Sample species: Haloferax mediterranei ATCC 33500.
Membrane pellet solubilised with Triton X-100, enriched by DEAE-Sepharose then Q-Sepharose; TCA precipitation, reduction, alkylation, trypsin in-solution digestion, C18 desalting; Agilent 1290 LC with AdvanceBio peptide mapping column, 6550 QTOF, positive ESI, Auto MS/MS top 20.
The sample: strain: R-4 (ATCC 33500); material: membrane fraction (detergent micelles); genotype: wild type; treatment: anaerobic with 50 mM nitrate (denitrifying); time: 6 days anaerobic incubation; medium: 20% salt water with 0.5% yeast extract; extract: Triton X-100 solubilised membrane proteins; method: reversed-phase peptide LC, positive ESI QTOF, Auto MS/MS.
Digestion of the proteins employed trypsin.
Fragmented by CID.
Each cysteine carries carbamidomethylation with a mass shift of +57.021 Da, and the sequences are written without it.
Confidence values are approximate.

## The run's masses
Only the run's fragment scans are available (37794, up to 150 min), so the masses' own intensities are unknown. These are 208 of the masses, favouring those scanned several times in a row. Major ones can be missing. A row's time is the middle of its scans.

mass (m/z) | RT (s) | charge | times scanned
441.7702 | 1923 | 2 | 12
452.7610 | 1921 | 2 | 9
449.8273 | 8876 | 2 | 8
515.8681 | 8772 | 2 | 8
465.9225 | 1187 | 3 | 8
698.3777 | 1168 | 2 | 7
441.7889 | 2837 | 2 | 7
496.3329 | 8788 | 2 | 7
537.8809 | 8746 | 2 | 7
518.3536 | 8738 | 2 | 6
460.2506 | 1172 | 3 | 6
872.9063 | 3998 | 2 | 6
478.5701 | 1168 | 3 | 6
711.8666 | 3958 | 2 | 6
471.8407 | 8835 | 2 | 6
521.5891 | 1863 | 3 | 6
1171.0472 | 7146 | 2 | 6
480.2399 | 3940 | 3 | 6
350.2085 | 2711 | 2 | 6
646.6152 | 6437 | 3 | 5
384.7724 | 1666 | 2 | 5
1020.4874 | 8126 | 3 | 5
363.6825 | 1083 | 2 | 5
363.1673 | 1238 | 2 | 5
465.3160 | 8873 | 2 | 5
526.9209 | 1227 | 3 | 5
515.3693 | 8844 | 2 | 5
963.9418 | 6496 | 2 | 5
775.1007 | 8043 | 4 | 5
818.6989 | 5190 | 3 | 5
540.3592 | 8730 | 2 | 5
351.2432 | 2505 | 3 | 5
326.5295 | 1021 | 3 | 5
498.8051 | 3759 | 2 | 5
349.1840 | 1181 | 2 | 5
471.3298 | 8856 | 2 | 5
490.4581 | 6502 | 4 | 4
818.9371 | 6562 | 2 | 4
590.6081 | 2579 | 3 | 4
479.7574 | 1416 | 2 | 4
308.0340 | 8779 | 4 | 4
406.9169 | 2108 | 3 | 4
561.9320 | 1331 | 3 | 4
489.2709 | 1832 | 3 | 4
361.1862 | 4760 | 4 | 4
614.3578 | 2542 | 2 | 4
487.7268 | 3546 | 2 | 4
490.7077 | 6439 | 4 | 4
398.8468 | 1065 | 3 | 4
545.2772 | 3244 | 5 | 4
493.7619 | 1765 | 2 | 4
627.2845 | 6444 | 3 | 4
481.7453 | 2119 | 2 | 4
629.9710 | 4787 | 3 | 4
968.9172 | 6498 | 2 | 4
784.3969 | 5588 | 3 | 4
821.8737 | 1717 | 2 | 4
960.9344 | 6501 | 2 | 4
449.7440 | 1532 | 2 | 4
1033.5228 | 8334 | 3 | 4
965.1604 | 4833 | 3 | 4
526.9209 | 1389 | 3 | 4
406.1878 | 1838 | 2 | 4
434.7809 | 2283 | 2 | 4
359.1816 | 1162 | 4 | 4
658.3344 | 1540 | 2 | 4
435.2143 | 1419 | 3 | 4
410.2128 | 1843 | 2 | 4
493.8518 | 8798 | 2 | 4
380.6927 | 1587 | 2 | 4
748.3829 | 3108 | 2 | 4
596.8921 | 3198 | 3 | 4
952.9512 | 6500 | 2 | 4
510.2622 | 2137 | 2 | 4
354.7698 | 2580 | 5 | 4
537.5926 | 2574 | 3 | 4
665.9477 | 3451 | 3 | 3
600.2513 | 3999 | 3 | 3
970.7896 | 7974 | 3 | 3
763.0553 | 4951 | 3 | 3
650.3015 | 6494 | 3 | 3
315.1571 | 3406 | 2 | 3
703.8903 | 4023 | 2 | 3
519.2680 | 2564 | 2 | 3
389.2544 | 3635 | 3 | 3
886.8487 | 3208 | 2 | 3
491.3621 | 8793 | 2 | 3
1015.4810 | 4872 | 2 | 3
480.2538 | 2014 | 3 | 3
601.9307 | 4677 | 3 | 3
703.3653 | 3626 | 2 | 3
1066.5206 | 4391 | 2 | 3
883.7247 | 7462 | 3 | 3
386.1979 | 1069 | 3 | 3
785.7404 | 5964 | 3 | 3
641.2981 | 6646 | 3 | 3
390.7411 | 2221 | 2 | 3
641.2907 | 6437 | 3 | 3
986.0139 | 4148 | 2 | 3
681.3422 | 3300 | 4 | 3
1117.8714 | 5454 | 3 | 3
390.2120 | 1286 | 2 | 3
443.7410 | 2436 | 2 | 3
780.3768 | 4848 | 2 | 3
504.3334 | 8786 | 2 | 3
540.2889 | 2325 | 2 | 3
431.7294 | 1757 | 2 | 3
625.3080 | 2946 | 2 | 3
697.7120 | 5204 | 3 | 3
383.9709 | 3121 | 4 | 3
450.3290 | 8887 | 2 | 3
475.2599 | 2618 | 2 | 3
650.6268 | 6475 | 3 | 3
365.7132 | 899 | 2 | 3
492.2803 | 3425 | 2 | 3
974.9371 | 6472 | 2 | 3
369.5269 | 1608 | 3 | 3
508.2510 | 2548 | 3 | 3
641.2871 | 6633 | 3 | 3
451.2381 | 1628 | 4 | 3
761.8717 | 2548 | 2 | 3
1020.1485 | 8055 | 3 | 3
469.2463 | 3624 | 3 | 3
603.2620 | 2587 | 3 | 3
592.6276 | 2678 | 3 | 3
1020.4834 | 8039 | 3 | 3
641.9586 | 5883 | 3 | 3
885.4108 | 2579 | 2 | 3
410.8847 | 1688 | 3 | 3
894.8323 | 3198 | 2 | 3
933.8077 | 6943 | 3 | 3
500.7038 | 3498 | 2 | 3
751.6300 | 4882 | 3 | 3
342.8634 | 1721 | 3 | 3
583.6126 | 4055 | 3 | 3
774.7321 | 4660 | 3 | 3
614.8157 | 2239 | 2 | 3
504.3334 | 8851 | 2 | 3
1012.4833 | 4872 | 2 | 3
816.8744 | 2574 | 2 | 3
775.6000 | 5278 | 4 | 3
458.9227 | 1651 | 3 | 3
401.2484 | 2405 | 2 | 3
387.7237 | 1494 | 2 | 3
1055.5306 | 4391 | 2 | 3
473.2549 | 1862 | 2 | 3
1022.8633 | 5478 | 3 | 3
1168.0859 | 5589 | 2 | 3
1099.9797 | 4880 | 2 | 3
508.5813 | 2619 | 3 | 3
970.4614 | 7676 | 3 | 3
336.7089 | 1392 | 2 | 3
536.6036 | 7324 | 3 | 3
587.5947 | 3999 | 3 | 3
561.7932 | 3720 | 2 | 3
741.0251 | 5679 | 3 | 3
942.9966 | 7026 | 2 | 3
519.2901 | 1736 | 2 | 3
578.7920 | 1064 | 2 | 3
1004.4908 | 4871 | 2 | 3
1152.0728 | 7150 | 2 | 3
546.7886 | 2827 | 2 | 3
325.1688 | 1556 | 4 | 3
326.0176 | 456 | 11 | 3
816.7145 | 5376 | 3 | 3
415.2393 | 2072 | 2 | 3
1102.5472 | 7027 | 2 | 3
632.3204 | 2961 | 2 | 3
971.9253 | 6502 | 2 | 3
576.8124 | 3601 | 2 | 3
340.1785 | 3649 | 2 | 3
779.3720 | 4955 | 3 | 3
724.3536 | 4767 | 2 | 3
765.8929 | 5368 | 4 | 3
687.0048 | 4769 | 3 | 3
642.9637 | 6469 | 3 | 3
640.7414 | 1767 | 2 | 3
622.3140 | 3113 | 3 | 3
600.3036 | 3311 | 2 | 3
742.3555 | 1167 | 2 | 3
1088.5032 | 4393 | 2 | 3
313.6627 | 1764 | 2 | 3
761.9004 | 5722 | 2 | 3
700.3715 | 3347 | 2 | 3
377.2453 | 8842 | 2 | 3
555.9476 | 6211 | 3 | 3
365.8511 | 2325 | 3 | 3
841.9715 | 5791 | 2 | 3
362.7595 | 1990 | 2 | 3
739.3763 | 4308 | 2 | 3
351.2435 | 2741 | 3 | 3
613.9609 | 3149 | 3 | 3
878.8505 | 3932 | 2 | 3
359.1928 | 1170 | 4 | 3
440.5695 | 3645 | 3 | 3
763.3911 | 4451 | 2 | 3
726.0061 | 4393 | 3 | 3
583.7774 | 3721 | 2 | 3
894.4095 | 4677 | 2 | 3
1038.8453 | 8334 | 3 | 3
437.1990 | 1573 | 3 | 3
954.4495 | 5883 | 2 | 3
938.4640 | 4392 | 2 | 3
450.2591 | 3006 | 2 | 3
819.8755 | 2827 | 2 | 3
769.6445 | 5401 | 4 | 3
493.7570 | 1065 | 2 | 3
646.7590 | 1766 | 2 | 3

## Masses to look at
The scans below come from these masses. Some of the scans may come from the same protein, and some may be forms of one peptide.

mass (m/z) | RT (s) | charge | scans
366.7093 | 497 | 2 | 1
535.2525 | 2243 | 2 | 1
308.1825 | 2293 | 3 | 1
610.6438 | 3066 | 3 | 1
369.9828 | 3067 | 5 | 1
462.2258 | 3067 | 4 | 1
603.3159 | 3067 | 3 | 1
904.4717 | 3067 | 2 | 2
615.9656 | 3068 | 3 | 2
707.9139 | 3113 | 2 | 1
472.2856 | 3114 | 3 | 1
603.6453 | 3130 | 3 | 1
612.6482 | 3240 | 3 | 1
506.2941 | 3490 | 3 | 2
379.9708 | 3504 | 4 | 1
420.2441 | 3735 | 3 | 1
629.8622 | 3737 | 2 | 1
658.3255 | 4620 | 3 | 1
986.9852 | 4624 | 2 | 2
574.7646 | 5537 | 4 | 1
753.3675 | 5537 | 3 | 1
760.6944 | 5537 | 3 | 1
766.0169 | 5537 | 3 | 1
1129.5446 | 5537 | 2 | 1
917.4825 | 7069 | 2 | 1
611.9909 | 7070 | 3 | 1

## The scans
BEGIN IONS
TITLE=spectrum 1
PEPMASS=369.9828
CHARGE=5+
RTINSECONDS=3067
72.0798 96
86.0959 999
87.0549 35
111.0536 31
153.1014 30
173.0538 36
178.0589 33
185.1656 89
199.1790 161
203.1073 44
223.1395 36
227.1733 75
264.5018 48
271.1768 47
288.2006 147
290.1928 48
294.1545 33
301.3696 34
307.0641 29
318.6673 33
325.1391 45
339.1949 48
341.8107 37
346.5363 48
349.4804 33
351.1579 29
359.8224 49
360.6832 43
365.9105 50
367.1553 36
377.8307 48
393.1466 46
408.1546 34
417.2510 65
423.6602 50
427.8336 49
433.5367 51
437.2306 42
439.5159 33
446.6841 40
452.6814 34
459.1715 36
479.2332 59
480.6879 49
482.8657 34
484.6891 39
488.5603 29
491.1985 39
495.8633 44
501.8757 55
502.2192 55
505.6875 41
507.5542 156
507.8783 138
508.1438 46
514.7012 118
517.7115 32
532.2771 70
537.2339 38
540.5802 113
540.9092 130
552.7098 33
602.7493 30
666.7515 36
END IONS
Interpretation: no peptide assigned

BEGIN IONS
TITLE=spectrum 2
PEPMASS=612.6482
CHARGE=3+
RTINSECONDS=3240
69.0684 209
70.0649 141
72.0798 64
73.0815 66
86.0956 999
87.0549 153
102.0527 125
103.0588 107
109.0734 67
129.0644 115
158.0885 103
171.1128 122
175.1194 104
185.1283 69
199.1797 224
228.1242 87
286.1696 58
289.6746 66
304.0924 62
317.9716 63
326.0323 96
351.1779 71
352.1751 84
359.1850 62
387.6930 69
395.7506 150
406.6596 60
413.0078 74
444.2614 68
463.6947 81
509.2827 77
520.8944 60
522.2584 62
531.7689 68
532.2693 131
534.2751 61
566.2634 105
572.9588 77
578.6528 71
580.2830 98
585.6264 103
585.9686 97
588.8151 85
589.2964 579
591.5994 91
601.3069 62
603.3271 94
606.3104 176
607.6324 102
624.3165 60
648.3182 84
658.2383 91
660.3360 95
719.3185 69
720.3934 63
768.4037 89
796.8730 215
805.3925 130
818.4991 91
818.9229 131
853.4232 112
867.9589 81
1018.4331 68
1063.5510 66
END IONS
Interpretation: LLVGHGAGIS(fo)ENAGDELR [0.35]
Source protein: MBL fold metallo-hydrolase (C439_02602, M0J968), if the peptide is right
Matched peaks:
m/z 175.1194: y1
m/z 532.2693: y4
m/z 589.2964: y5
m/z 660.3360: y6
m/z 387.6930: y7²⁺
m/z 1018.4331: y9
m/z 566.2634: y10²⁺
m/z 805.3925: y16²⁺
m/z 818.4991: b9
m/z 588.8151: b12²⁺
m/z 624.3165: b13²⁺
m/z 796.8730: y16-NH3²⁺
m/z 853.4232: y17-NH3²⁺
m/z 580.2830: b12-NH3²⁺
m/z 199.1797: a2
m/z 171.1128: GI internal
m/z 351.1779: VGHG internal
m/z 72.0798: imm. V
m/z 86.0956: imm. L/I
m/z 87.0549: imm. N

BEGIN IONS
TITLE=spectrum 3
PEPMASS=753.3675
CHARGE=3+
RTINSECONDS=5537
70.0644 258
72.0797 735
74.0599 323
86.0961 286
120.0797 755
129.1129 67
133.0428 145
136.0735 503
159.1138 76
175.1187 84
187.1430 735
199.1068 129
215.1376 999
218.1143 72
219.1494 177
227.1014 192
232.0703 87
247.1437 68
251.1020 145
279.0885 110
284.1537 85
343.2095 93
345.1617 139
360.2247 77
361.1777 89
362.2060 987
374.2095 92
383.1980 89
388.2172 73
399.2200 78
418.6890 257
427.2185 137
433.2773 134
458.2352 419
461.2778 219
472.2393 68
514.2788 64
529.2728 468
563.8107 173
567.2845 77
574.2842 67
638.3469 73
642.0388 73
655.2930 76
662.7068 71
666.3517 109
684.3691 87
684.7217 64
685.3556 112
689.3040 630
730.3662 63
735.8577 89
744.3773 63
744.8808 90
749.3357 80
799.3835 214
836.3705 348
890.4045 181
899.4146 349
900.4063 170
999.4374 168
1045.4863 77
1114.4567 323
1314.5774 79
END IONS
Interpretation: TLFVPETVGTVDYFCAPGER [0.99]
Source protein: MBL fold metallo-hydrolase (C439_02602, M0J968)
Matched peaks:
m/z 175.1187: y1
m/z 361.1777: y3
m/z 458.2352: y4
m/z 529.2728: y5
m/z 689.3040: y6
m/z 345.1617: y6²⁺
m/z 836.3705: y7
m/z 418.6890: y7²⁺
m/z 999.4374: y8
m/z 1114.4567: y9
m/z 1314.5774: y11
m/z 899.4146: y16²⁺
m/z 215.1376: b2
m/z 362.2060: b3
m/z 461.2778: b4
m/z 890.4045: y16-H2O²⁺
m/z 74.0599: a1
m/z 187.1430: a2
m/z 433.2773: a4
m/z 199.1068: PE-CO internal
m/z 219.1494: FV-CO internal
m/z 227.1014: PE internal
m/z 247.1437: FV internal
m/z 360.2247: LFV internal
m/z 427.2185: VPET internal
m/z 70.0644: imm. P
m/z 72.0797: imm. V
m/z 86.0961: imm. L/I
m/z 120.0797: imm. F
m/z 129.1129: imm. R
m/z 133.0428: imm. C(cam)
m/z 136.0735: imm. Y

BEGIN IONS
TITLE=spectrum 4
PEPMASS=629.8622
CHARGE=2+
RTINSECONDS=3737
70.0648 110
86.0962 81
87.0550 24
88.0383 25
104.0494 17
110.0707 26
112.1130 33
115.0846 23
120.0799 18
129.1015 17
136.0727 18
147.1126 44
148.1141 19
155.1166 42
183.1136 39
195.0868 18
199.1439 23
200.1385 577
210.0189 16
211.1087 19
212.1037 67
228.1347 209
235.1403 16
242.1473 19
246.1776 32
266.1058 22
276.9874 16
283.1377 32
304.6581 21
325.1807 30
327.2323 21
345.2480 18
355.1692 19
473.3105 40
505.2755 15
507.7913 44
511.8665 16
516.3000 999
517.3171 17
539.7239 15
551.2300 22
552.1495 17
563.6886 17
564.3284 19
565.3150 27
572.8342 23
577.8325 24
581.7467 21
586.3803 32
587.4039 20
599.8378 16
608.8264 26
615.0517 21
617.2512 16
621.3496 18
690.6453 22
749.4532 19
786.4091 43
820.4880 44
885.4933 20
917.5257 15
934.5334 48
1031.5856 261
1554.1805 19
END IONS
Interpretation: NLPNAYIQVVK [0.99]
Source protein: MBL fold metallo-hydrolase (C439_02602, M0J968)
Matched peaks:
m/z 147.1126: y1
m/z 246.1776: y2
m/z 345.2480: y3
m/z 473.3105: y4
m/z 749.4532: y6
m/z 820.4880: y7
m/z 934.5334: y8
m/z 1031.5856: y9
m/z 516.3000: y9²⁺
m/z 572.8342: y10²⁺
m/z 228.1347: b2
m/z 325.1807: b3
m/z 786.4091: b7
m/z 129.1015: y1-H2O
m/z 917.5257: y8-NH3
m/z 507.7913: y9-NH3²⁺
m/z 564.3284: y10-NH3²⁺
m/z 211.1087: b2-NH3
m/z 87.0550: a1
m/z 200.1385: a2
m/z 621.3496: parent-NH3²⁺
m/z 199.1439: VV internal
m/z 212.1037: PN internal
m/z 242.1473: IQ internal
m/z 283.1377: PNA internal
m/z 70.0648: imm. P
m/z 86.0962: imm. L/I
m/z 136.0727: imm. Y

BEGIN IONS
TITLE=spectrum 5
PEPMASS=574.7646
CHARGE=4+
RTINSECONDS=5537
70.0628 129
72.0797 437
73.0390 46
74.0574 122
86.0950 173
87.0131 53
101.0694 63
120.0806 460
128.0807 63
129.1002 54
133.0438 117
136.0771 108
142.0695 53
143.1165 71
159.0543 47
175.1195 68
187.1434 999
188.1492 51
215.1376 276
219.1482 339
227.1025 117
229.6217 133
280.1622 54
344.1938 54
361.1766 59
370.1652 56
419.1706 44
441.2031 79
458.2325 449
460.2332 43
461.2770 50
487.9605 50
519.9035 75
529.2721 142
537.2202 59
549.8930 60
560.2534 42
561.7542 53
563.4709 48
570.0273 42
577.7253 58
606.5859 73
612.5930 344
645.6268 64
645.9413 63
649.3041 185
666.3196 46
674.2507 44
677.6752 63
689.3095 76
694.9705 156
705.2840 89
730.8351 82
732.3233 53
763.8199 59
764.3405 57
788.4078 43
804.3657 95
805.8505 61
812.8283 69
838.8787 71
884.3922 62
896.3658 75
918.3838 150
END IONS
Interpretation: TLFVPETVGTVDYFCAPGER with a calcium ion in place of two protons (+37.947 Da); the site is not settled [0.40]
Source protein: MBL fold metallo-hydrolase (C439_02602, M0J968), if the peptide is right
Matched peaks:
m/z 175.1195: y1
m/z 361.1766: y3
m/z 458.2325: y4
m/z 229.6217: y4²⁺
m/z 529.2721: y5
m/z 689.3095: y6
m/z 705.2840: y12²⁺
m/z 918.3838: y16²⁺
m/z 215.1376: b2
m/z 461.2770: b4
m/z 788.4078: b7
m/z 441.2031: y4-NH3
m/z 344.1938: b3-H2O
m/z 187.1434: a2
m/z 227.1025: PE internal
m/z 70.0628: imm. P
m/z 72.0797: imm. V
m/z 86.0950: imm. L/I
m/z 120.0806: imm. F
m/z 133.0438: imm. C(cam)
m/z 136.0771: imm. Y
m/z 188.1492: a2 iso1

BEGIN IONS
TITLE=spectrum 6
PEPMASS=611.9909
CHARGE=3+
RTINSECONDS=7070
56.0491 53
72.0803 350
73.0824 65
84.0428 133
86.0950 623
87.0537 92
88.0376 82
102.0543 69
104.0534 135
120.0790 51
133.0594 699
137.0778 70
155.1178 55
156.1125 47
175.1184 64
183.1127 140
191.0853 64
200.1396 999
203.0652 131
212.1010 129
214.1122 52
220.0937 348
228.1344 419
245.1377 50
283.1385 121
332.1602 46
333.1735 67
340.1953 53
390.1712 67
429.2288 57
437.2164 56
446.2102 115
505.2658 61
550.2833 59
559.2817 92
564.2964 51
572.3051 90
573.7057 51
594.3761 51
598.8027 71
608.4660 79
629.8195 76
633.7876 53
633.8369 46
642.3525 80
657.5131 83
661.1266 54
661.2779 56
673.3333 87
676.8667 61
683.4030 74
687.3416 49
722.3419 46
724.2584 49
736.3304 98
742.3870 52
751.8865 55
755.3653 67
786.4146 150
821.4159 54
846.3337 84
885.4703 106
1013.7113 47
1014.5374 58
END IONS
Against scan 4, the neutral mass is about 575.24 Da heavier. Recurring here: scan 4's b2 and b7. Shifted by that mass: that scan's y1 to 722.3419 (y6 here), y2 to 821.4159 (y7 here).
Interpretation: NLPNAYIQVVK(carb)SMLSN [0.65]
Source protein: MBL fold metallo-hydrolase (C439_02602, M0J968), if the peptide is right
Matched peaks:
m/z 133.0594: y1
m/z 220.0937: y2
m/z 333.1735: y3
m/z 722.3419: y6
m/z 821.4159: y7
m/z 228.1344: b2
m/z 673.3333: b6
m/z 786.4146: b7
m/z 642.3525: b11²⁺
m/z 203.0652: y2-NH3
m/z 446.2102: y4-H2O
m/z 572.3051: y10-H2O²⁺
m/z 633.8369: b11-NH3²⁺
m/z 676.8667: b12-H2O²⁺
m/z 742.3870: b13-H2O²⁺
m/z 87.0537: a1
m/z 200.1396: a2
m/z 212.1010: PN internal
m/z 283.1385: PNA internal
m/z 332.1602: SML internal
m/z 559.2817: PNAYI internal
m/z 687.3416: PNAYIQ internal
m/z 72.0803: imm. V
m/z 84.0428: imm. Q-NH3
m/z 86.0950: imm. L/I
m/z 104.0534: imm. M
m/z 73.0824: imm. V iso1

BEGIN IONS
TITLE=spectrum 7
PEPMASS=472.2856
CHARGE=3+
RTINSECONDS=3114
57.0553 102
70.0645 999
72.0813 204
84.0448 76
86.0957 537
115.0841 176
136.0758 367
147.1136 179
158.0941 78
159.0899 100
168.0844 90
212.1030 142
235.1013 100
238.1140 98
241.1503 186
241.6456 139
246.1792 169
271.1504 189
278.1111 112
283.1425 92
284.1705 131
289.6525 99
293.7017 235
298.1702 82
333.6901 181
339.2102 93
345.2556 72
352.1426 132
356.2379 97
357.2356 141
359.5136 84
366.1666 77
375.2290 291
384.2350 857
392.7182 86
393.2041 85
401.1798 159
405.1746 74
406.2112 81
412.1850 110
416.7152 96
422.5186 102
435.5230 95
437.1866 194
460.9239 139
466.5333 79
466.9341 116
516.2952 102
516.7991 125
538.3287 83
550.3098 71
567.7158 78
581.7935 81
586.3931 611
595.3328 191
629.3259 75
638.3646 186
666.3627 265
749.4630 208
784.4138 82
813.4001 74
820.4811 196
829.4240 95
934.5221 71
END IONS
Compared with scan 4, this peptide measures about 156.13 Da heavier. Recurring here: that scan's y1, y2, y3, y6, y7, y8 and y9²⁺.
Interpretation: RNLPNAYIQVVK [0.90]
Source protein: MBL fold metallo-hydrolase (C439_02602, M0J968)
Matched peaks:
m/z 147.1136: y1
m/z 246.1792: y2
m/z 345.2556: y3
m/z 586.3931: y5
m/z 293.7017: y5²⁺
m/z 749.4630: y6
m/z 375.2290: y6²⁺
m/z 820.4811: y7
m/z 934.5221: y8
m/z 516.2952: y9²⁺
m/z 271.1504: b2
m/z 384.2350: b3
m/z 241.1503: b4²⁺
m/z 595.3328: b5
m/z 298.1702: b5²⁺
m/z 666.3627: b6
m/z 333.6901: b6²⁺
m/z 829.4240: b7
m/z 289.6525: b5-NH3²⁺
m/z 406.2112: b7-H2O²⁺
m/z 356.2379: a3
m/z 212.1030: PN internal
m/z 283.1425: PNA internal
m/z 70.0645: imm. P
m/z 72.0813: imm. V
m/z 84.0448: imm. Q-NH3
m/z 86.0957: imm. L/I
m/z 136.0758: imm. Y
m/z 516.7991: y9²⁺ iso1

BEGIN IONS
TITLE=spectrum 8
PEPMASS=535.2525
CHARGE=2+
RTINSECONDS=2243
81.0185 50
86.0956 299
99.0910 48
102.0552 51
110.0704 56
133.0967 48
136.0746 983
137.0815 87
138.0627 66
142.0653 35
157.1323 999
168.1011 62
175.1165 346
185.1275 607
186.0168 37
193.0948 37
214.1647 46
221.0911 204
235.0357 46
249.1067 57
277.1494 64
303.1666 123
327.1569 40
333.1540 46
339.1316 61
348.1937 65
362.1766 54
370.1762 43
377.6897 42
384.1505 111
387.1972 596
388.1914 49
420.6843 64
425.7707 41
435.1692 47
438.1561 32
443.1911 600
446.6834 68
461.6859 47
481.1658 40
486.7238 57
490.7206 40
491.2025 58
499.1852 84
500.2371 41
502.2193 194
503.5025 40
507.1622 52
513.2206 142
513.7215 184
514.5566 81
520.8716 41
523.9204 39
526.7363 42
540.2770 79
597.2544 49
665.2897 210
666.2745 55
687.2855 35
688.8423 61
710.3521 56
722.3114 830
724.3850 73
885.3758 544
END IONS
Interpretation: ALYGYDPDR [0.99]
Source protein: MBL fold metallo-hydrolase (C439_02602, M0J968)
Matched peaks:
m/z 175.1165: y1
m/z 387.1972: y3
m/z 502.2193: y4
m/z 665.2897: y5
m/z 333.1540: y5²⁺
m/z 722.3114: y6
m/z 885.3758: y7
m/z 443.1911: y7²⁺
m/z 185.1275: b2
m/z 348.1937: b3
m/z 370.1762: y3-NH3
m/z 490.7206: y8-H2O²⁺
m/z 157.1323: a2
m/z 526.7363: parent-NH3²⁺
m/z 221.0911: YG internal
m/z 499.1852: YGYD internal
m/z 86.0956: imm. L/I
m/z 136.0746: imm. Y

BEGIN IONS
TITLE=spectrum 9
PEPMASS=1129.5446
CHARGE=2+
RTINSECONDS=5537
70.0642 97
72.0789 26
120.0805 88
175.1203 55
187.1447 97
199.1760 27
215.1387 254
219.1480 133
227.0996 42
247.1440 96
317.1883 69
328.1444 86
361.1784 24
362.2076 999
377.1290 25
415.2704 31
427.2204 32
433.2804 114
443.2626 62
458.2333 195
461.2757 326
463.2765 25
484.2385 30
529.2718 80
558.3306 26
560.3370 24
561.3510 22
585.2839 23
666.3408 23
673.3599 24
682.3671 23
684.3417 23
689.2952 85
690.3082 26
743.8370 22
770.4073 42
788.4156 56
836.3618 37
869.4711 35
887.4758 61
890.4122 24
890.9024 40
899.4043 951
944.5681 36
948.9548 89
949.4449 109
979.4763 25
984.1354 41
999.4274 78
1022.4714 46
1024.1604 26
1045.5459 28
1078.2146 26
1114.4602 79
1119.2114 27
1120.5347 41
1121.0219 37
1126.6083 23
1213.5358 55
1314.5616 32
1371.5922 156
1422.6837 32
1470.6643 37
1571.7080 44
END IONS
Same neutral mass as scan 3, at another charge and at about the same time. Shared peaks include that scan's y4, y5, y6, y7, y8, y9, y11 and y16²⁺.
Interpretation: TLFVPETVGTVDYFCAPGER [0.99]
Source protein: MBL fold metallo-hydrolase (C439_02602, M0J968)
Matched peaks:
m/z 175.1203: y1
m/z 361.1784: y3
m/z 458.2333: y4
m/z 529.2718: y5
m/z 689.2952: y6
m/z 836.3618: y7
m/z 999.4274: y8
m/z 1114.4602: y9
m/z 1213.5358: y10
m/z 1314.5616: y11
m/z 1371.5922: y12
m/z 1470.6643: y13
m/z 1571.7080: y14
m/z 899.4043: y16²⁺
m/z 948.9548: y17²⁺
m/z 1022.4714: y18²⁺
m/z 215.1387: b2
m/z 362.2076: b3
m/z 461.2757: b4
m/z 558.3306: b5
m/z 788.4156: b7
m/z 887.4758: b8
m/z 1045.5459: b10
m/z 1422.6837: b13
m/z 890.4122: y16-H2O²⁺
m/z 890.9024: y16-NH3²⁺
m/z 443.2626: b4-H2O
m/z 770.4073: b7-H2O
m/z 869.4711: b8-H2O
m/z 1126.6083: b11-H2O
m/z 187.1447: a2
m/z 433.2804: a4
m/z 1120.5347: parent-H2O²⁺
m/z 1121.0219: parent-NH3²⁺
m/z 219.1480: FV-CO internal
m/z 227.0996: PE internal
m/z 247.1440: FV internal
m/z 484.2385: PETVG internal
m/z 585.2839: PETVGT internal
m/z 70.0642: imm. P
m/z 72.0789: imm. V
m/z 120.0805: imm. F

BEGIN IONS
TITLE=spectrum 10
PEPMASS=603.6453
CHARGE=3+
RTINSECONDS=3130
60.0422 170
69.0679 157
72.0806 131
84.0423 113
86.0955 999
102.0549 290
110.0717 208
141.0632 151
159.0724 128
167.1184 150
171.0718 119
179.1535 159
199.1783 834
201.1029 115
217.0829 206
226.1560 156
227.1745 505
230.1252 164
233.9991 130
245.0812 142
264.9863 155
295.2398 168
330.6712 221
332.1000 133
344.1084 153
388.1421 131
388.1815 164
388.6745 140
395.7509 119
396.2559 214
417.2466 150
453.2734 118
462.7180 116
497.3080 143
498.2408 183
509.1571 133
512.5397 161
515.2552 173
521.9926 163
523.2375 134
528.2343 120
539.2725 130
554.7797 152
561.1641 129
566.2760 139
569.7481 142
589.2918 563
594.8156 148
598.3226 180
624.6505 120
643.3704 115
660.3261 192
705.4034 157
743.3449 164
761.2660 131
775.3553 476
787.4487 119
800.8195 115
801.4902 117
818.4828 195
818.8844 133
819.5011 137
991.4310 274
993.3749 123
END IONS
Interpretation: LLVGHGAGISEN(deam)AGDELR [0.90]
Source protein: MBL fold metallo-hydrolase (C439_02602, M0J968)
Matched peaks:
m/z 417.2466: y3
m/z 589.2918: y5
m/z 660.3261: y6
m/z 330.6712: y6²⁺
m/z 775.3553: y7
m/z 388.1815: y7²⁺
m/z 991.4310: y9
m/z 227.1745: b2
m/z 705.4034: b8
m/z 818.4828: b9
m/z 199.1783: a2
m/z 217.0829: SE internal
m/z 72.0806: imm. V
m/z 86.0955: imm. L/I
m/z 102.0549: imm. E
m/z 110.0717: imm. H

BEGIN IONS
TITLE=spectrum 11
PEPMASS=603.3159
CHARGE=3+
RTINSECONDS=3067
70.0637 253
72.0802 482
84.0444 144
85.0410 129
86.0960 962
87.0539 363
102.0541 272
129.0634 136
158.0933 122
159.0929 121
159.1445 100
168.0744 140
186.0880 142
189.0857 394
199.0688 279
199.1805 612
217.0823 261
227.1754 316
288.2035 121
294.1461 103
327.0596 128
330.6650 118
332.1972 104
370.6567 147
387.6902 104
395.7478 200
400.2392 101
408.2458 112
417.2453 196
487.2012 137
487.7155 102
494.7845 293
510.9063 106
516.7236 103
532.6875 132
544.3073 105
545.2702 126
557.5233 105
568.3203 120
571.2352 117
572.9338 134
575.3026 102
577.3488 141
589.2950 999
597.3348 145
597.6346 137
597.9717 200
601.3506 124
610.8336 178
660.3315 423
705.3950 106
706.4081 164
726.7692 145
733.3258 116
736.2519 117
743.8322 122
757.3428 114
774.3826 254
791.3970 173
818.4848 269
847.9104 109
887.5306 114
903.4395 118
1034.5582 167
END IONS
Relative to scan 10, the neutral mass is about 0.99 Da lighter. Shared peaks include that scan's b2, b8, b9, y3, y5, y6 and y6²⁺. Shifted by that mass, divided by the ion's charge: scan 10's y7 to 774.3826, y7²⁺ to 387.6902.
Interpretation: LLVGHGAGISENAGDELR [0.99]
Source protein: MBL fold metallo-hydrolase (C439_02602, M0J968)
Matched peaks:
m/z 288.2035: y2
m/z 417.2453: y3
m/z 589.2950: y5
m/z 660.3315: y6
m/z 330.6650: y6²⁺
m/z 774.3826: y7
m/z 387.6902: y7²⁺
m/z 791.3970: y16²⁺
m/z 847.9104: y17²⁺
m/z 227.1754: b2
m/z 577.3488: b6
m/z 705.3950: b8
m/z 818.4848: b9
m/z 1034.5582: b11
m/z 158.0933: y1-NH3
m/z 757.3428: y7-NH3
m/z 733.3258: y15-NH3²⁺
m/z 199.1805: a2
m/z 597.6346: parent-NH3³⁺
m/z 186.0880: NA internal
m/z 189.0857: SE-CO internal
m/z 217.0823: SE internal
m/z 72.0802: imm. V
m/z 84.0444: imm. E-H2O
m/z 86.0960: imm. L/I
m/z 87.0539: imm. N
m/z 102.0541: imm. E
m/z 597.9717: parent-NH3³⁺ iso1

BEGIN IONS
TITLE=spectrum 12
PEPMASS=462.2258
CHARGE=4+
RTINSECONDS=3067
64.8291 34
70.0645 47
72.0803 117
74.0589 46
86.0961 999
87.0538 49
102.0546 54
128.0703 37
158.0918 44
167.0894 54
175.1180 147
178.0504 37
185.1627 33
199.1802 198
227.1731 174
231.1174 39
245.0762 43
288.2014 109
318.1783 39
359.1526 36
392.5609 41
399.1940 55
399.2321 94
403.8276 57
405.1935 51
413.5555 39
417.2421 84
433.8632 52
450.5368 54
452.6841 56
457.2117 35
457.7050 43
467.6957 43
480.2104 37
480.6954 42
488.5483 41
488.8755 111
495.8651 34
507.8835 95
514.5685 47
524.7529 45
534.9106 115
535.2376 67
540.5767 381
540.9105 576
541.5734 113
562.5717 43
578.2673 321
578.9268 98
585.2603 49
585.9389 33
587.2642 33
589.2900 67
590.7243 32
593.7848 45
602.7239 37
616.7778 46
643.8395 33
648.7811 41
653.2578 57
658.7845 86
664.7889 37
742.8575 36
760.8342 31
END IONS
Against scan 11, this peptide measures about 37.95 Da heavier. Recurring here: that scan's b2, y2, y3 and y5.
Interpretation: LLVGHGAGISENAGDELR plus a calcium ion in place of two protons (+37.947 Da), site not determined [0.90]
Source protein: MBL fold metallo-hydrolase (C439_02602, M0J968)
Matched peaks:
m/z 175.1180: y1
m/z 288.2014: y2
m/z 417.2421: y3
m/z 589.2900: y5
m/z 488.5483: y14³⁺
m/z 760.8342: y15²⁺
m/z 540.5767: y16³⁺
m/z 578.2673: y17³⁺
m/z 227.1731: b2
m/z 593.7848: b12²⁺
m/z 158.0918: y1-NH3
m/z 399.2321: y3-H2O
m/z 585.2603: b12-NH3²⁺
m/z 199.1802: a2
m/z 245.0762: DE internal
m/z 72.0803: imm. V
m/z 86.0961: imm. L/I
m/z 87.0538: imm. N
m/z 102.0546: imm. E
m/z 540.9105: y16³⁺ iso1

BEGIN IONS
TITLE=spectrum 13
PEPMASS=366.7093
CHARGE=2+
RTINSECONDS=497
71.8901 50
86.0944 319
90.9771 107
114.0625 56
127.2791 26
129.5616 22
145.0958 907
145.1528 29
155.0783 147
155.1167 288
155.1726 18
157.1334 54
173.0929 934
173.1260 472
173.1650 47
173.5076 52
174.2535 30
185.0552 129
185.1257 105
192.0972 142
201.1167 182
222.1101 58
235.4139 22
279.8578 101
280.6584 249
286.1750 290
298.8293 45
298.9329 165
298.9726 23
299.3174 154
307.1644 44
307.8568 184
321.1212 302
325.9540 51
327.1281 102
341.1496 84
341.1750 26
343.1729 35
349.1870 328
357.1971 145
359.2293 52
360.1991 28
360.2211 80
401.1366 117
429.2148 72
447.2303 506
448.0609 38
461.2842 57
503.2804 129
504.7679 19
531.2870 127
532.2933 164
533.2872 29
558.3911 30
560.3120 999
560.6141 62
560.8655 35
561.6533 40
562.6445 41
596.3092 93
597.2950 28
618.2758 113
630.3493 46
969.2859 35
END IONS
Interpretation: TALSNAR [0.55]
Source protein: MBL fold metallo-hydrolase (C439_02602, M0J968), if the peptide is right
Matched peaks:
m/z 360.1991: y3
m/z 447.2303: y4
m/z 560.3120: y5
m/z 280.6584: y5²⁺
m/z 173.0929: b2
m/z 286.1750: b3
m/z 343.1729: y3-NH3
m/z 429.2148: y4-H2O
m/z 145.0958: a2
m/z 86.0944: imm. L/I

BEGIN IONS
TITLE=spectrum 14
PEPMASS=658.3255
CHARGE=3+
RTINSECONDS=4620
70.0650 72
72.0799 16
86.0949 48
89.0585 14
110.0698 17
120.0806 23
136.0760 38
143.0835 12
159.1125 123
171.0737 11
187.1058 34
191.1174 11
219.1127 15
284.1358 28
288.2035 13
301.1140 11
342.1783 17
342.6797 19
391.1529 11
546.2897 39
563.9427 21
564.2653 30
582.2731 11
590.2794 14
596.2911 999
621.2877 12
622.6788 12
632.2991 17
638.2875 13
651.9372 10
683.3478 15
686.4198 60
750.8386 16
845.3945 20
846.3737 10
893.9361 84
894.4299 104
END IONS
Interpretation: SVPPWQEVGFYHEELR [0.90]
Source protein: MBL fold metallo-hydrolase (C439_02602, M0J968)
Matched peaks:
m/z 288.2035: y2
m/z 546.2897: y4
m/z 683.3478: y5
m/z 342.1783: y5²⁺
m/z 563.9427: y13³⁺
m/z 893.9361: y14²⁺
m/z 596.2911: y14³⁺
m/z 187.1058: b2
m/z 159.1125: a2
m/z 70.0650: imm. P
m/z 72.0799: imm. V
m/z 86.0949: imm. L/I
m/z 110.0698: imm. H
m/z 120.0806: imm. F
m/z 136.0760: imm. Y
m/z 894.4299: y14²⁺ iso1

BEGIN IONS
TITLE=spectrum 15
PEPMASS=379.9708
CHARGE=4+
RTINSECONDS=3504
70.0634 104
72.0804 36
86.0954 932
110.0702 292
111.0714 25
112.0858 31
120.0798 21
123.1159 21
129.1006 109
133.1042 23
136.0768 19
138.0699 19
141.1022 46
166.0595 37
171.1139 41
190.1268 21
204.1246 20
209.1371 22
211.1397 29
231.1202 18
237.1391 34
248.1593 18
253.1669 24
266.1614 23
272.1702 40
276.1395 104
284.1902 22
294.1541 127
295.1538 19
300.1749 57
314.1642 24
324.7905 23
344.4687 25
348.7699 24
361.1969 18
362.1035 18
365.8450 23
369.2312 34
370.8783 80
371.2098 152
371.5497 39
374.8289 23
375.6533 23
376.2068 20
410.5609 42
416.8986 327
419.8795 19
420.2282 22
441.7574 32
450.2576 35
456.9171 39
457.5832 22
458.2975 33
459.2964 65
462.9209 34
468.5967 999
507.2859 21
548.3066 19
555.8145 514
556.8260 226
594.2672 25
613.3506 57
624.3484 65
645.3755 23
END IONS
Interpretation: LGVHPMLRPFPPR [0.99]
Source protein: MBL fold metallo-hydrolase (C439_02602, M0J968)
Matched peaks:
m/z 272.1702: y2
m/z 369.2312: y3
m/z 613.3506: y5
m/z 507.2859: y8²⁺
m/z 555.8145: y9²⁺
m/z 370.8783: y9³⁺
m/z 624.3484: y10²⁺
m/z 468.5967: y12³⁺
m/z 171.1139: b2
m/z 204.1246: b4²⁺
m/z 70.0634: imm. P
m/z 72.0804: imm. V
m/z 86.0954: imm. L/I
m/z 110.0702: imm. H
m/z 112.0858: imm. R-NH3
m/z 120.0798: imm. F

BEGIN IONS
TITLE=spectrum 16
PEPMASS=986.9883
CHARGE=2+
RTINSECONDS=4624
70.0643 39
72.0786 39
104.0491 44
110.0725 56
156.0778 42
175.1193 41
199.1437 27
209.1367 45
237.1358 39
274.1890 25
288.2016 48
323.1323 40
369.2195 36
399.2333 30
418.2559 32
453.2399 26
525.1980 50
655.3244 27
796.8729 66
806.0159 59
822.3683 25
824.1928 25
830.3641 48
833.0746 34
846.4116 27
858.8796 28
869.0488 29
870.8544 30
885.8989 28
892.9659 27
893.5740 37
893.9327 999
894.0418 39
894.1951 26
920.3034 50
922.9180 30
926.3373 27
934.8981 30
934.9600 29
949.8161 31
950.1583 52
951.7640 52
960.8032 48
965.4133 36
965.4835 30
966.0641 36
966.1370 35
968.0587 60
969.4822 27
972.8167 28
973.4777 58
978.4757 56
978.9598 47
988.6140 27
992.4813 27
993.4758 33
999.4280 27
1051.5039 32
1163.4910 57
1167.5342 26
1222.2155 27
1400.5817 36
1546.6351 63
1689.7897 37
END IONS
Interpretation: SVPPWQEVGFYHEELR [0.90]
Source protein: MBL fold metallo-hydrolase (C439_02602, M0J968)
Matched peaks:
m/z 175.1193: y1
m/z 288.2016: y2
m/z 846.4116: y6
m/z 993.4758: y7
m/z 796.8729: y12²⁺
m/z 1689.7897: y13
m/z 893.9327: y14²⁺
m/z 399.2333: y3-H2O
m/z 934.9600: y15-NH3²⁺
m/z 978.4757: parent-NH3²⁺
m/z 70.0643: imm. P
m/z 72.0786: imm. V
m/z 110.0725: imm. H

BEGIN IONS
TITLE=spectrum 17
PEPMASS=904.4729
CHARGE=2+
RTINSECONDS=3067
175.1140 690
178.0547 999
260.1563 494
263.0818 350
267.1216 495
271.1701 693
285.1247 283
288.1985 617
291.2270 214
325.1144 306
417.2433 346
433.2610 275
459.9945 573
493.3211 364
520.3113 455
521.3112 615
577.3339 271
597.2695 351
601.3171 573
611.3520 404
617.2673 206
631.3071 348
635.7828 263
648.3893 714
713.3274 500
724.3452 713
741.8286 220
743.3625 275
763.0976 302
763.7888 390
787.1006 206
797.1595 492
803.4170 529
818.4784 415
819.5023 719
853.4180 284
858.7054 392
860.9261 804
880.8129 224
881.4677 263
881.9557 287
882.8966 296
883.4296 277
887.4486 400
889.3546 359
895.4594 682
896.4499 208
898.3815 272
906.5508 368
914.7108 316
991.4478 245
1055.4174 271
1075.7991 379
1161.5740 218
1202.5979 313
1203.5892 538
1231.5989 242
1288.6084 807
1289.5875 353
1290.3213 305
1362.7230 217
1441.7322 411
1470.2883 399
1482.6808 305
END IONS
Same neutral mass as scan 11, at another charge and at about the same time. The peaks in common include that scan's b9, y2 and y3.
Interpretation: LLVGHGAGISENAGDELR [0.90]
Source protein: MBL fold metallo-hydrolase (C439_02602, M0J968)
Matched peaks:
m/z 288.1985: y2
m/z 417.2433: y3
m/z 1231.5989: y12
m/z 1288.6084: y13
m/z 713.3274: y14²⁺
m/z 1482.6808: y15
m/z 520.3113: b5
m/z 577.3339: b6
m/z 648.3893: b7
m/z 818.4784: b9
m/z 271.1701: y2-NH3
m/z 1202.5979: b13-NH3
m/z 601.3171: b13-H2O²⁺
m/z 895.4594: parent-H2O²⁺

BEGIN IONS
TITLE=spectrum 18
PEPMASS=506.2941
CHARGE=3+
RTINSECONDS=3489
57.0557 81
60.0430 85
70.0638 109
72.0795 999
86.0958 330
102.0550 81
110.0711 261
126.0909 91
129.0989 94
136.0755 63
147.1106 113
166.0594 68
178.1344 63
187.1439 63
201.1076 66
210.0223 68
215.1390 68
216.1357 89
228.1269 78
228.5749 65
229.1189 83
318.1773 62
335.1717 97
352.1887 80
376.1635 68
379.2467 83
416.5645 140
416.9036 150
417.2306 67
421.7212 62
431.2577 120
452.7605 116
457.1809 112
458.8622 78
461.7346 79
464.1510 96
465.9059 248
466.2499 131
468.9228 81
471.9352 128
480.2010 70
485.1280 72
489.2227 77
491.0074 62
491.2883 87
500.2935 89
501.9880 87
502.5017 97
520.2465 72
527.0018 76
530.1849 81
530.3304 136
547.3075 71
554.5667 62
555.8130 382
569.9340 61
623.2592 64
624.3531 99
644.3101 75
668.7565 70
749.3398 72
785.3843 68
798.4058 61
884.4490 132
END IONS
Interpretation: LGVHPMLRPFPPR [0.90]
Source protein: MBL fold metallo-hydrolase (C439_02602, M0J968)
Matched peaks:
m/z 555.8130: y9²⁺
m/z 624.3531: y10²⁺
m/z 416.5645: y10³⁺
m/z 452.7605: b8²⁺
m/z 547.3075: y9-NH3²⁺
m/z 500.2935: parent-H2O³⁺
m/z 70.0638: imm. P
m/z 72.0795: imm. V
m/z 86.0958: imm. L/I
m/z 110.0711: imm. H

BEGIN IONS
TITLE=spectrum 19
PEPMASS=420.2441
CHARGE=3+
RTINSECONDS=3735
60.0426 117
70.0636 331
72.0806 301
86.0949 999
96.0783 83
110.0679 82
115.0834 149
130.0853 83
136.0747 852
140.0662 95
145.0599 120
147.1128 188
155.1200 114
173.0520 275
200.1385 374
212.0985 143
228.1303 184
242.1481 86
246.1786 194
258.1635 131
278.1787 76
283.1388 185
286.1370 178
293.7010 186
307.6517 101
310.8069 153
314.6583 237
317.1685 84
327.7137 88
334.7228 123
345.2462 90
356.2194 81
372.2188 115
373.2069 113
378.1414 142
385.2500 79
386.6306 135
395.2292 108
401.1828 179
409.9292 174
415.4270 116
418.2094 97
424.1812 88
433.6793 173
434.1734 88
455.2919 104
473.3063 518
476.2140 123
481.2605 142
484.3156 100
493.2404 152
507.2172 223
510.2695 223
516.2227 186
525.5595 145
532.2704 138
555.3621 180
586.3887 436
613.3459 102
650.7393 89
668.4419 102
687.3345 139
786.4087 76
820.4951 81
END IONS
Same neutral mass as scan 4, in a different charge state and at about the same time. Recurring here: scan 4's b2, b7, y1, y2, y3, y4 and y7.
Interpretation: NLPNAYIQVVK [0.99]
Source protein: MBL fold metallo-hydrolase (C439_02602, M0J968)
Matched peaks:
m/z 147.1128: y1
m/z 246.1786: y2
m/z 345.2462: y3
m/z 473.3063: y4
m/z 586.3887: y5
m/z 293.7010: y5²⁺
m/z 820.4951: y7
m/z 228.1303: b2
m/z 510.2695: b5
m/z 786.4087: b7
m/z 130.0853: y1-NH3
m/z 455.2919: y4-H2O
m/z 493.2404: b5-NH3
m/z 200.1385: a2
m/z 242.1481: IQ internal
m/z 283.1388: PNA internal
m/z 70.0636: imm. P
m/z 72.0806: imm. V
m/z 86.0949: imm. L/I
m/z 136.0747: imm. Y

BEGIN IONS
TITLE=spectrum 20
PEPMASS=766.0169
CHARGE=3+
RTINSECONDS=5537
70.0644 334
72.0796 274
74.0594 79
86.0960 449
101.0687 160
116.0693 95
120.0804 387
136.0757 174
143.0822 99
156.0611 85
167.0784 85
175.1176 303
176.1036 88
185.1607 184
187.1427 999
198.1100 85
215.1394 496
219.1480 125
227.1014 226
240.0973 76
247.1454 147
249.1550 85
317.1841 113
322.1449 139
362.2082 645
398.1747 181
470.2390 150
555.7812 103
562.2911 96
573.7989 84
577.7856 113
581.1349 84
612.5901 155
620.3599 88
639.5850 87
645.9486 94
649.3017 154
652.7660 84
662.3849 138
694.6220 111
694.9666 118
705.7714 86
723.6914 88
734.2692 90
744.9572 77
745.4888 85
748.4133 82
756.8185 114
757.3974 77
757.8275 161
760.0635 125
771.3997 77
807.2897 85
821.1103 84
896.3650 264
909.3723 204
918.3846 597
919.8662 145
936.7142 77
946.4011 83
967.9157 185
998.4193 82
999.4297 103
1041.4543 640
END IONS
Interpretation: unidentified

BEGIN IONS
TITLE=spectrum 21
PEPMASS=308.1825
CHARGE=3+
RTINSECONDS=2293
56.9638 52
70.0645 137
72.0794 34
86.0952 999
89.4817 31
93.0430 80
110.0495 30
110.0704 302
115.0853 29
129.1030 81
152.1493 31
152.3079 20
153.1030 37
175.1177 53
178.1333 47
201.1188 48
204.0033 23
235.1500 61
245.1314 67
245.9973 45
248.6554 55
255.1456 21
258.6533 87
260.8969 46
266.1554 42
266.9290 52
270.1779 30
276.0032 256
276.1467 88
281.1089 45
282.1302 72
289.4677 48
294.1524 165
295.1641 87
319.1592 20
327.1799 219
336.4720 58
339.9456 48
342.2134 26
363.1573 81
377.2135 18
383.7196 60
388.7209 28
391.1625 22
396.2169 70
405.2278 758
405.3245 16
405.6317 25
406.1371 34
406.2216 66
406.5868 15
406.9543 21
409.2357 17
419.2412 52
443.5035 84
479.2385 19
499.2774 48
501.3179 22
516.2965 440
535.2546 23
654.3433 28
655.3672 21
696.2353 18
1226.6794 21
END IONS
Interpretation: LGVHPMLR [0.98]
Source protein: MBL fold metallo-hydrolase (C439_02602, M0J968)
Matched peaks:
m/z 175.1177: y1
m/z 419.2412: y3
m/z 516.2965: y4
m/z 258.6533: y4²⁺
m/z 327.1799: y5²⁺
m/z 405.2278: y7²⁺
m/z 270.1779: b3
m/z 499.2774: y4-NH3
m/z 153.1030: b2-H2O
m/z 245.1314: ML internal
m/z 294.1524: GVH internal
m/z 479.2385: HPML internal
m/z 70.0645: imm. P
m/z 72.0794: imm. V
m/z 86.0952: imm. L/I
m/z 110.0704: imm. H

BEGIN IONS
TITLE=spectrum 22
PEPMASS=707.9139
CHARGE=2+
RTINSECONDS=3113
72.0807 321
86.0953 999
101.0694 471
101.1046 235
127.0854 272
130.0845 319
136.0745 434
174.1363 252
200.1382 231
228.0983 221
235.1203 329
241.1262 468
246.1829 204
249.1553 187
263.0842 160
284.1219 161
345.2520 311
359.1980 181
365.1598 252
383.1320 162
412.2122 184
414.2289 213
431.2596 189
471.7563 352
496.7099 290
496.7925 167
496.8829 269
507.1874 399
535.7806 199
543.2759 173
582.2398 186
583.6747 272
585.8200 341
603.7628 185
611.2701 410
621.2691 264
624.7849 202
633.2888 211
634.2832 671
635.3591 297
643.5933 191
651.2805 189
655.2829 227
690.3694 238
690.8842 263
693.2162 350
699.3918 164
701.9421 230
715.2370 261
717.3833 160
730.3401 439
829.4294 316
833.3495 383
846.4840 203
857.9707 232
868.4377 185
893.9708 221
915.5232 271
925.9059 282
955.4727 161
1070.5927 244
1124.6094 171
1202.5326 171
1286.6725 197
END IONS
The same neutral mass as scan 7, in a different charge state and at about the same time. The peaks in common include scan 7's b7, y2 and y3.
Interpretation: RNLPNAYIQVVK [0.90]
Source protein: MBL fold metallo-hydrolase (C439_02602, M0J968)
Matched peaks:
m/z 246.1829: y2
m/z 345.2520: y3
m/z 829.4294: b7
m/z 471.7563: b8²⁺
m/z 1070.5927: b9
m/z 535.7806: b9²⁺
m/z 130.0845: y1-NH3
m/z 699.3918: parent-NH3²⁺
m/z 72.0807: imm. V
m/z 86.0953: imm. L/I
m/z 136.0745: imm. Y

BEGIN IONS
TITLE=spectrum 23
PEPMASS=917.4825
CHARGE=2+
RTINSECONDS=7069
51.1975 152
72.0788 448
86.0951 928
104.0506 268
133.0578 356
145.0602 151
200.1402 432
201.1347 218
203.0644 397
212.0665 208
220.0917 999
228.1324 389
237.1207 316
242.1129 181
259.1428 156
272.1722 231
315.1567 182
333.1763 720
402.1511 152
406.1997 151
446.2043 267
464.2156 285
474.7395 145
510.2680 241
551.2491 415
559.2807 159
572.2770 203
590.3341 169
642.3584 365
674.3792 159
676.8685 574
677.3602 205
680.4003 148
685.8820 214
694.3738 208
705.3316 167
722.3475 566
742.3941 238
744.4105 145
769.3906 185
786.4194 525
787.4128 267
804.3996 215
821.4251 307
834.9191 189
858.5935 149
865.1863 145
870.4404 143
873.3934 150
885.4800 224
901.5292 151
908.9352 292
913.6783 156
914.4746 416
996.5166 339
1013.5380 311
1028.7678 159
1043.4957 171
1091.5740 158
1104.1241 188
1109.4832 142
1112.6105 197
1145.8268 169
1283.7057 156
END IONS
Against scan 19, the neutral mass is about 575.24 Da heavier. The peaks in common include that scan's b2, b5 and b7. Moved by the same mass: scan 19's y1 to 722.3475 (y6 here), y2 to 821.4251 (y7 here).
Interpretation: NLPNAYIQVVK(carb)SMLSN [0.90]
Source protein: MBL fold metallo-hydrolase (C439_02602, M0J968)
Matched peaks:
m/z 220.0917: y2
m/z 333.1763: y3
m/z 464.2156: y4
m/z 551.2491: y5
m/z 722.3475: y6
m/z 821.4251: y7
m/z 228.1324: b2
m/z 510.2680: b5
m/z 786.4194: b7
m/z 914.4746: b8
m/z 1013.5380: b9
m/z 1112.6105: b10
m/z 1283.7057: b11
m/z 642.3584: b11²⁺
m/z 685.8820: b12²⁺
m/z 203.0644: y2-NH3
m/z 446.2043: y4-H2O
m/z 705.3316: y6-NH3
m/z 804.3996: y7-NH3
m/z 769.3906: b7-NH3
m/z 996.5166: b9-NH3
m/z 676.8685: b12-H2O²⁺
m/z 677.3602: b12-NH3²⁺
m/z 742.3941: b13-H2O²⁺
m/z 200.1402: a2
m/z 72.0788: imm. V
m/z 86.0951: imm. L/I
m/z 104.0506: imm. M

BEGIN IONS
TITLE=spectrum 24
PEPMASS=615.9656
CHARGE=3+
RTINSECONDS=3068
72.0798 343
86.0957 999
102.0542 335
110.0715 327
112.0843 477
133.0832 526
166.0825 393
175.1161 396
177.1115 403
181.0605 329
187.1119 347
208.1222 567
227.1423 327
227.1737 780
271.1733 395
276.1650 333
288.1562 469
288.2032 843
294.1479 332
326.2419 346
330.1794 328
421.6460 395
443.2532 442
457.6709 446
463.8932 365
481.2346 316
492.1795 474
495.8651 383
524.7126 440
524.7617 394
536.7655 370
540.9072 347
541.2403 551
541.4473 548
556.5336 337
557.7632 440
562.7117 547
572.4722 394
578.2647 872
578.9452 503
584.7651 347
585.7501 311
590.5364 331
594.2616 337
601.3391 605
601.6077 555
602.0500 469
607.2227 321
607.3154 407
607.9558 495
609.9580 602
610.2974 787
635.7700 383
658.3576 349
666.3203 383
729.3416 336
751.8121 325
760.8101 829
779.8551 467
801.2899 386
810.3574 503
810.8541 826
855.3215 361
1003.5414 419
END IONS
Interpretation: not identified

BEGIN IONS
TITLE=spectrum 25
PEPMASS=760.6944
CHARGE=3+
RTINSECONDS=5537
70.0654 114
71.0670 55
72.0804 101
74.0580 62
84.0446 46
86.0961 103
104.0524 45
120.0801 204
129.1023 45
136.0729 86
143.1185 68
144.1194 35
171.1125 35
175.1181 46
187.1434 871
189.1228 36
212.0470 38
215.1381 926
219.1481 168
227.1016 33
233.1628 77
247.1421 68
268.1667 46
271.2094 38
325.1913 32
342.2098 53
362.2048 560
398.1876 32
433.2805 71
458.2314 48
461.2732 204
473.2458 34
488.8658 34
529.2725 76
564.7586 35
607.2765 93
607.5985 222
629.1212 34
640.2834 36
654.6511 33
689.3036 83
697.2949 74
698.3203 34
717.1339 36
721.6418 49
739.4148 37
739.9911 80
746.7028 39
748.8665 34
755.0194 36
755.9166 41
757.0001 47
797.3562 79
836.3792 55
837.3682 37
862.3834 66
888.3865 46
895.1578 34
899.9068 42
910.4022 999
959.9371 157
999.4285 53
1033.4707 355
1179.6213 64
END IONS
Interpretation: unidentified

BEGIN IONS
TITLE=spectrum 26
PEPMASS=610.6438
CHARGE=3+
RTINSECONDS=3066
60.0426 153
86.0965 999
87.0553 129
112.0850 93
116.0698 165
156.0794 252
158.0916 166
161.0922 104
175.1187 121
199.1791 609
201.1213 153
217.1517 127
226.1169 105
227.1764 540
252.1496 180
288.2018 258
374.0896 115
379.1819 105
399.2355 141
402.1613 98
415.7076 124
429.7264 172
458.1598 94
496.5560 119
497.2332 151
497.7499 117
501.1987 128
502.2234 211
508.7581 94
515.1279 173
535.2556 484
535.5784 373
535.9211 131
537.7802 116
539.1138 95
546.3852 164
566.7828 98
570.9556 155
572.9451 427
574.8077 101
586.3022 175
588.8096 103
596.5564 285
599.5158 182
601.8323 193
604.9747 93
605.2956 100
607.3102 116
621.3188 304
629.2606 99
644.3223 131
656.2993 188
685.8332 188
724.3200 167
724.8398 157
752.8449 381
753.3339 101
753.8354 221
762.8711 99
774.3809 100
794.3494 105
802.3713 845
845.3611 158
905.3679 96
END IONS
Interpretation: LLVGHGAGISENAGDELR + a sodium ion in place of a proton (+21.982 Da) (site open) [0.40]
Source protein: MBL fold metallo-hydrolase (C439_02602, M0J968), if the peptide is right
Matched peaks:
m/z 175.1187: y1
m/z 288.2018: y2
m/z 774.3809: y7
m/z 724.3200: y14²⁺
m/z 752.8449: y15²⁺
m/z 802.3713: y16²⁺
m/z 535.2556: y16³⁺
m/z 572.9451: y17³⁺
m/z 227.1764: b2
m/z 621.3188: b13²⁺
m/z 158.0916: y1-NH3
m/z 399.2355: y3-H2O
m/z 379.1819: y7-NH3²⁺
m/z 762.8711: b16-H2O²⁺
m/z 199.1791: a2
m/z 604.9747: parent-NH3³⁺
m/z 86.0965: imm. L/I
m/z 87.0553: imm. N

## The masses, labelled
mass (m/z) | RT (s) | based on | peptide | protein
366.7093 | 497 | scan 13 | TALSNAR (uncertain) | MBL fold metallo-hydrolase (M0J968), if the peptide is right
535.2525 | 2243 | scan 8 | ALYGYDPDR | MBL fold metallo-hydrolase (M0J968)
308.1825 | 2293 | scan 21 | LGVHPMLR | MBL fold metallo-hydrolase (M0J968)
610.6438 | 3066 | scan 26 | LLVGHGAGISENAGDELR, carrying a sodium ion in place of a proton (+21.982 Da) at an undetermined site (only a guess) | MBL fold metallo-hydrolase (M0J968), if the peptide is right
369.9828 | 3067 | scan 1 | unlabelled | -
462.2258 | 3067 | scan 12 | LLVGHGAGISENAGDELR plus a calcium ion in place of two protons (+37.947 Da), site not determined | MBL fold metallo-hydrolase (M0J968)
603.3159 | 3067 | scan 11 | LLVGHGAGISENAGDELR | MBL fold metallo-hydrolase (M0J968)
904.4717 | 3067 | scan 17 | LLVGHGAGISENAGDELR | MBL fold metallo-hydrolase (M0J968)
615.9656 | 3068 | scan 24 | unlabelled | -
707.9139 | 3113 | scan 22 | RNLPNAYIQVVK | MBL fold metallo-hydrolase (M0J968)
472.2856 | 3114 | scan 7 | RNLPNAYIQVVK | MBL fold metallo-hydrolase (M0J968)
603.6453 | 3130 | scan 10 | LLVGHGAGISEN(deam)AGDELR | MBL fold metallo-hydrolase (M0J968)
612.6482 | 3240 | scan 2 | LLVGHGAGIS(fo)ENAGDELR (only a guess) | MBL fold metallo-hydrolase (M0J968), if the peptide is right
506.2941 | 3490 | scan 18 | LGVHPMLRPFPPR | MBL fold metallo-hydrolase (M0J968)
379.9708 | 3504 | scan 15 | LGVHPMLRPFPPR | MBL fold metallo-hydrolase (M0J968)
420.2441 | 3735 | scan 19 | NLPNAYIQVVK | MBL fold metallo-hydrolase (M0J968)
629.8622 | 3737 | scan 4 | NLPNAYIQVVK | MBL fold metallo-hydrolase (M0J968)
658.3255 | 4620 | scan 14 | SVPPWQEVGFYHEELR | MBL fold metallo-hydrolase (M0J968)
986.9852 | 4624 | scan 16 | SVPPWQEVGFYHEELR | MBL fold metallo-hydrolase (M0J968)
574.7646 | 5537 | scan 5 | TLFVPETVGTVDYFCAPGER, carrying a calcium ion in place of two protons (+37.947 Da) at an undetermined site (only a guess) | MBL fold metallo-hydrolase (M0J968), if the peptide is right
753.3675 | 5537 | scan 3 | TLFVPETVGTVDYFCAPGER | MBL fold metallo-hydrolase (M0J968)
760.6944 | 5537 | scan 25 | unlabelled | -
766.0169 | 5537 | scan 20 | unlabelled | -
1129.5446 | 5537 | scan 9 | TLFVPETVGTVDYFCAPGER | MBL fold metallo-hydrolase (M0J968)
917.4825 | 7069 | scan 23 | NLPNAYIQVVK(carb)SMLSN | MBL fold metallo-hydrolase (M0J968)
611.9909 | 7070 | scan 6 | NLPNAYIQVVK(carb)SMLSN (uncertain) | MBL fold metallo-hydrolase (M0J968), if the peptide is right

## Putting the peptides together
- Scans 3, 4, 7, 8, 9, 10, 11, 12, 14, 15, 16, 17, 18, 19, 21, 22 and 23: 9 peptides of MBL fold metallo-hydrolase (C439_02602, M0J968). These scans cover residues 137-185, 187-213 and 221-237 of its 237 residues. Scans 2, 5, 6, 13 and 26 may belong here too.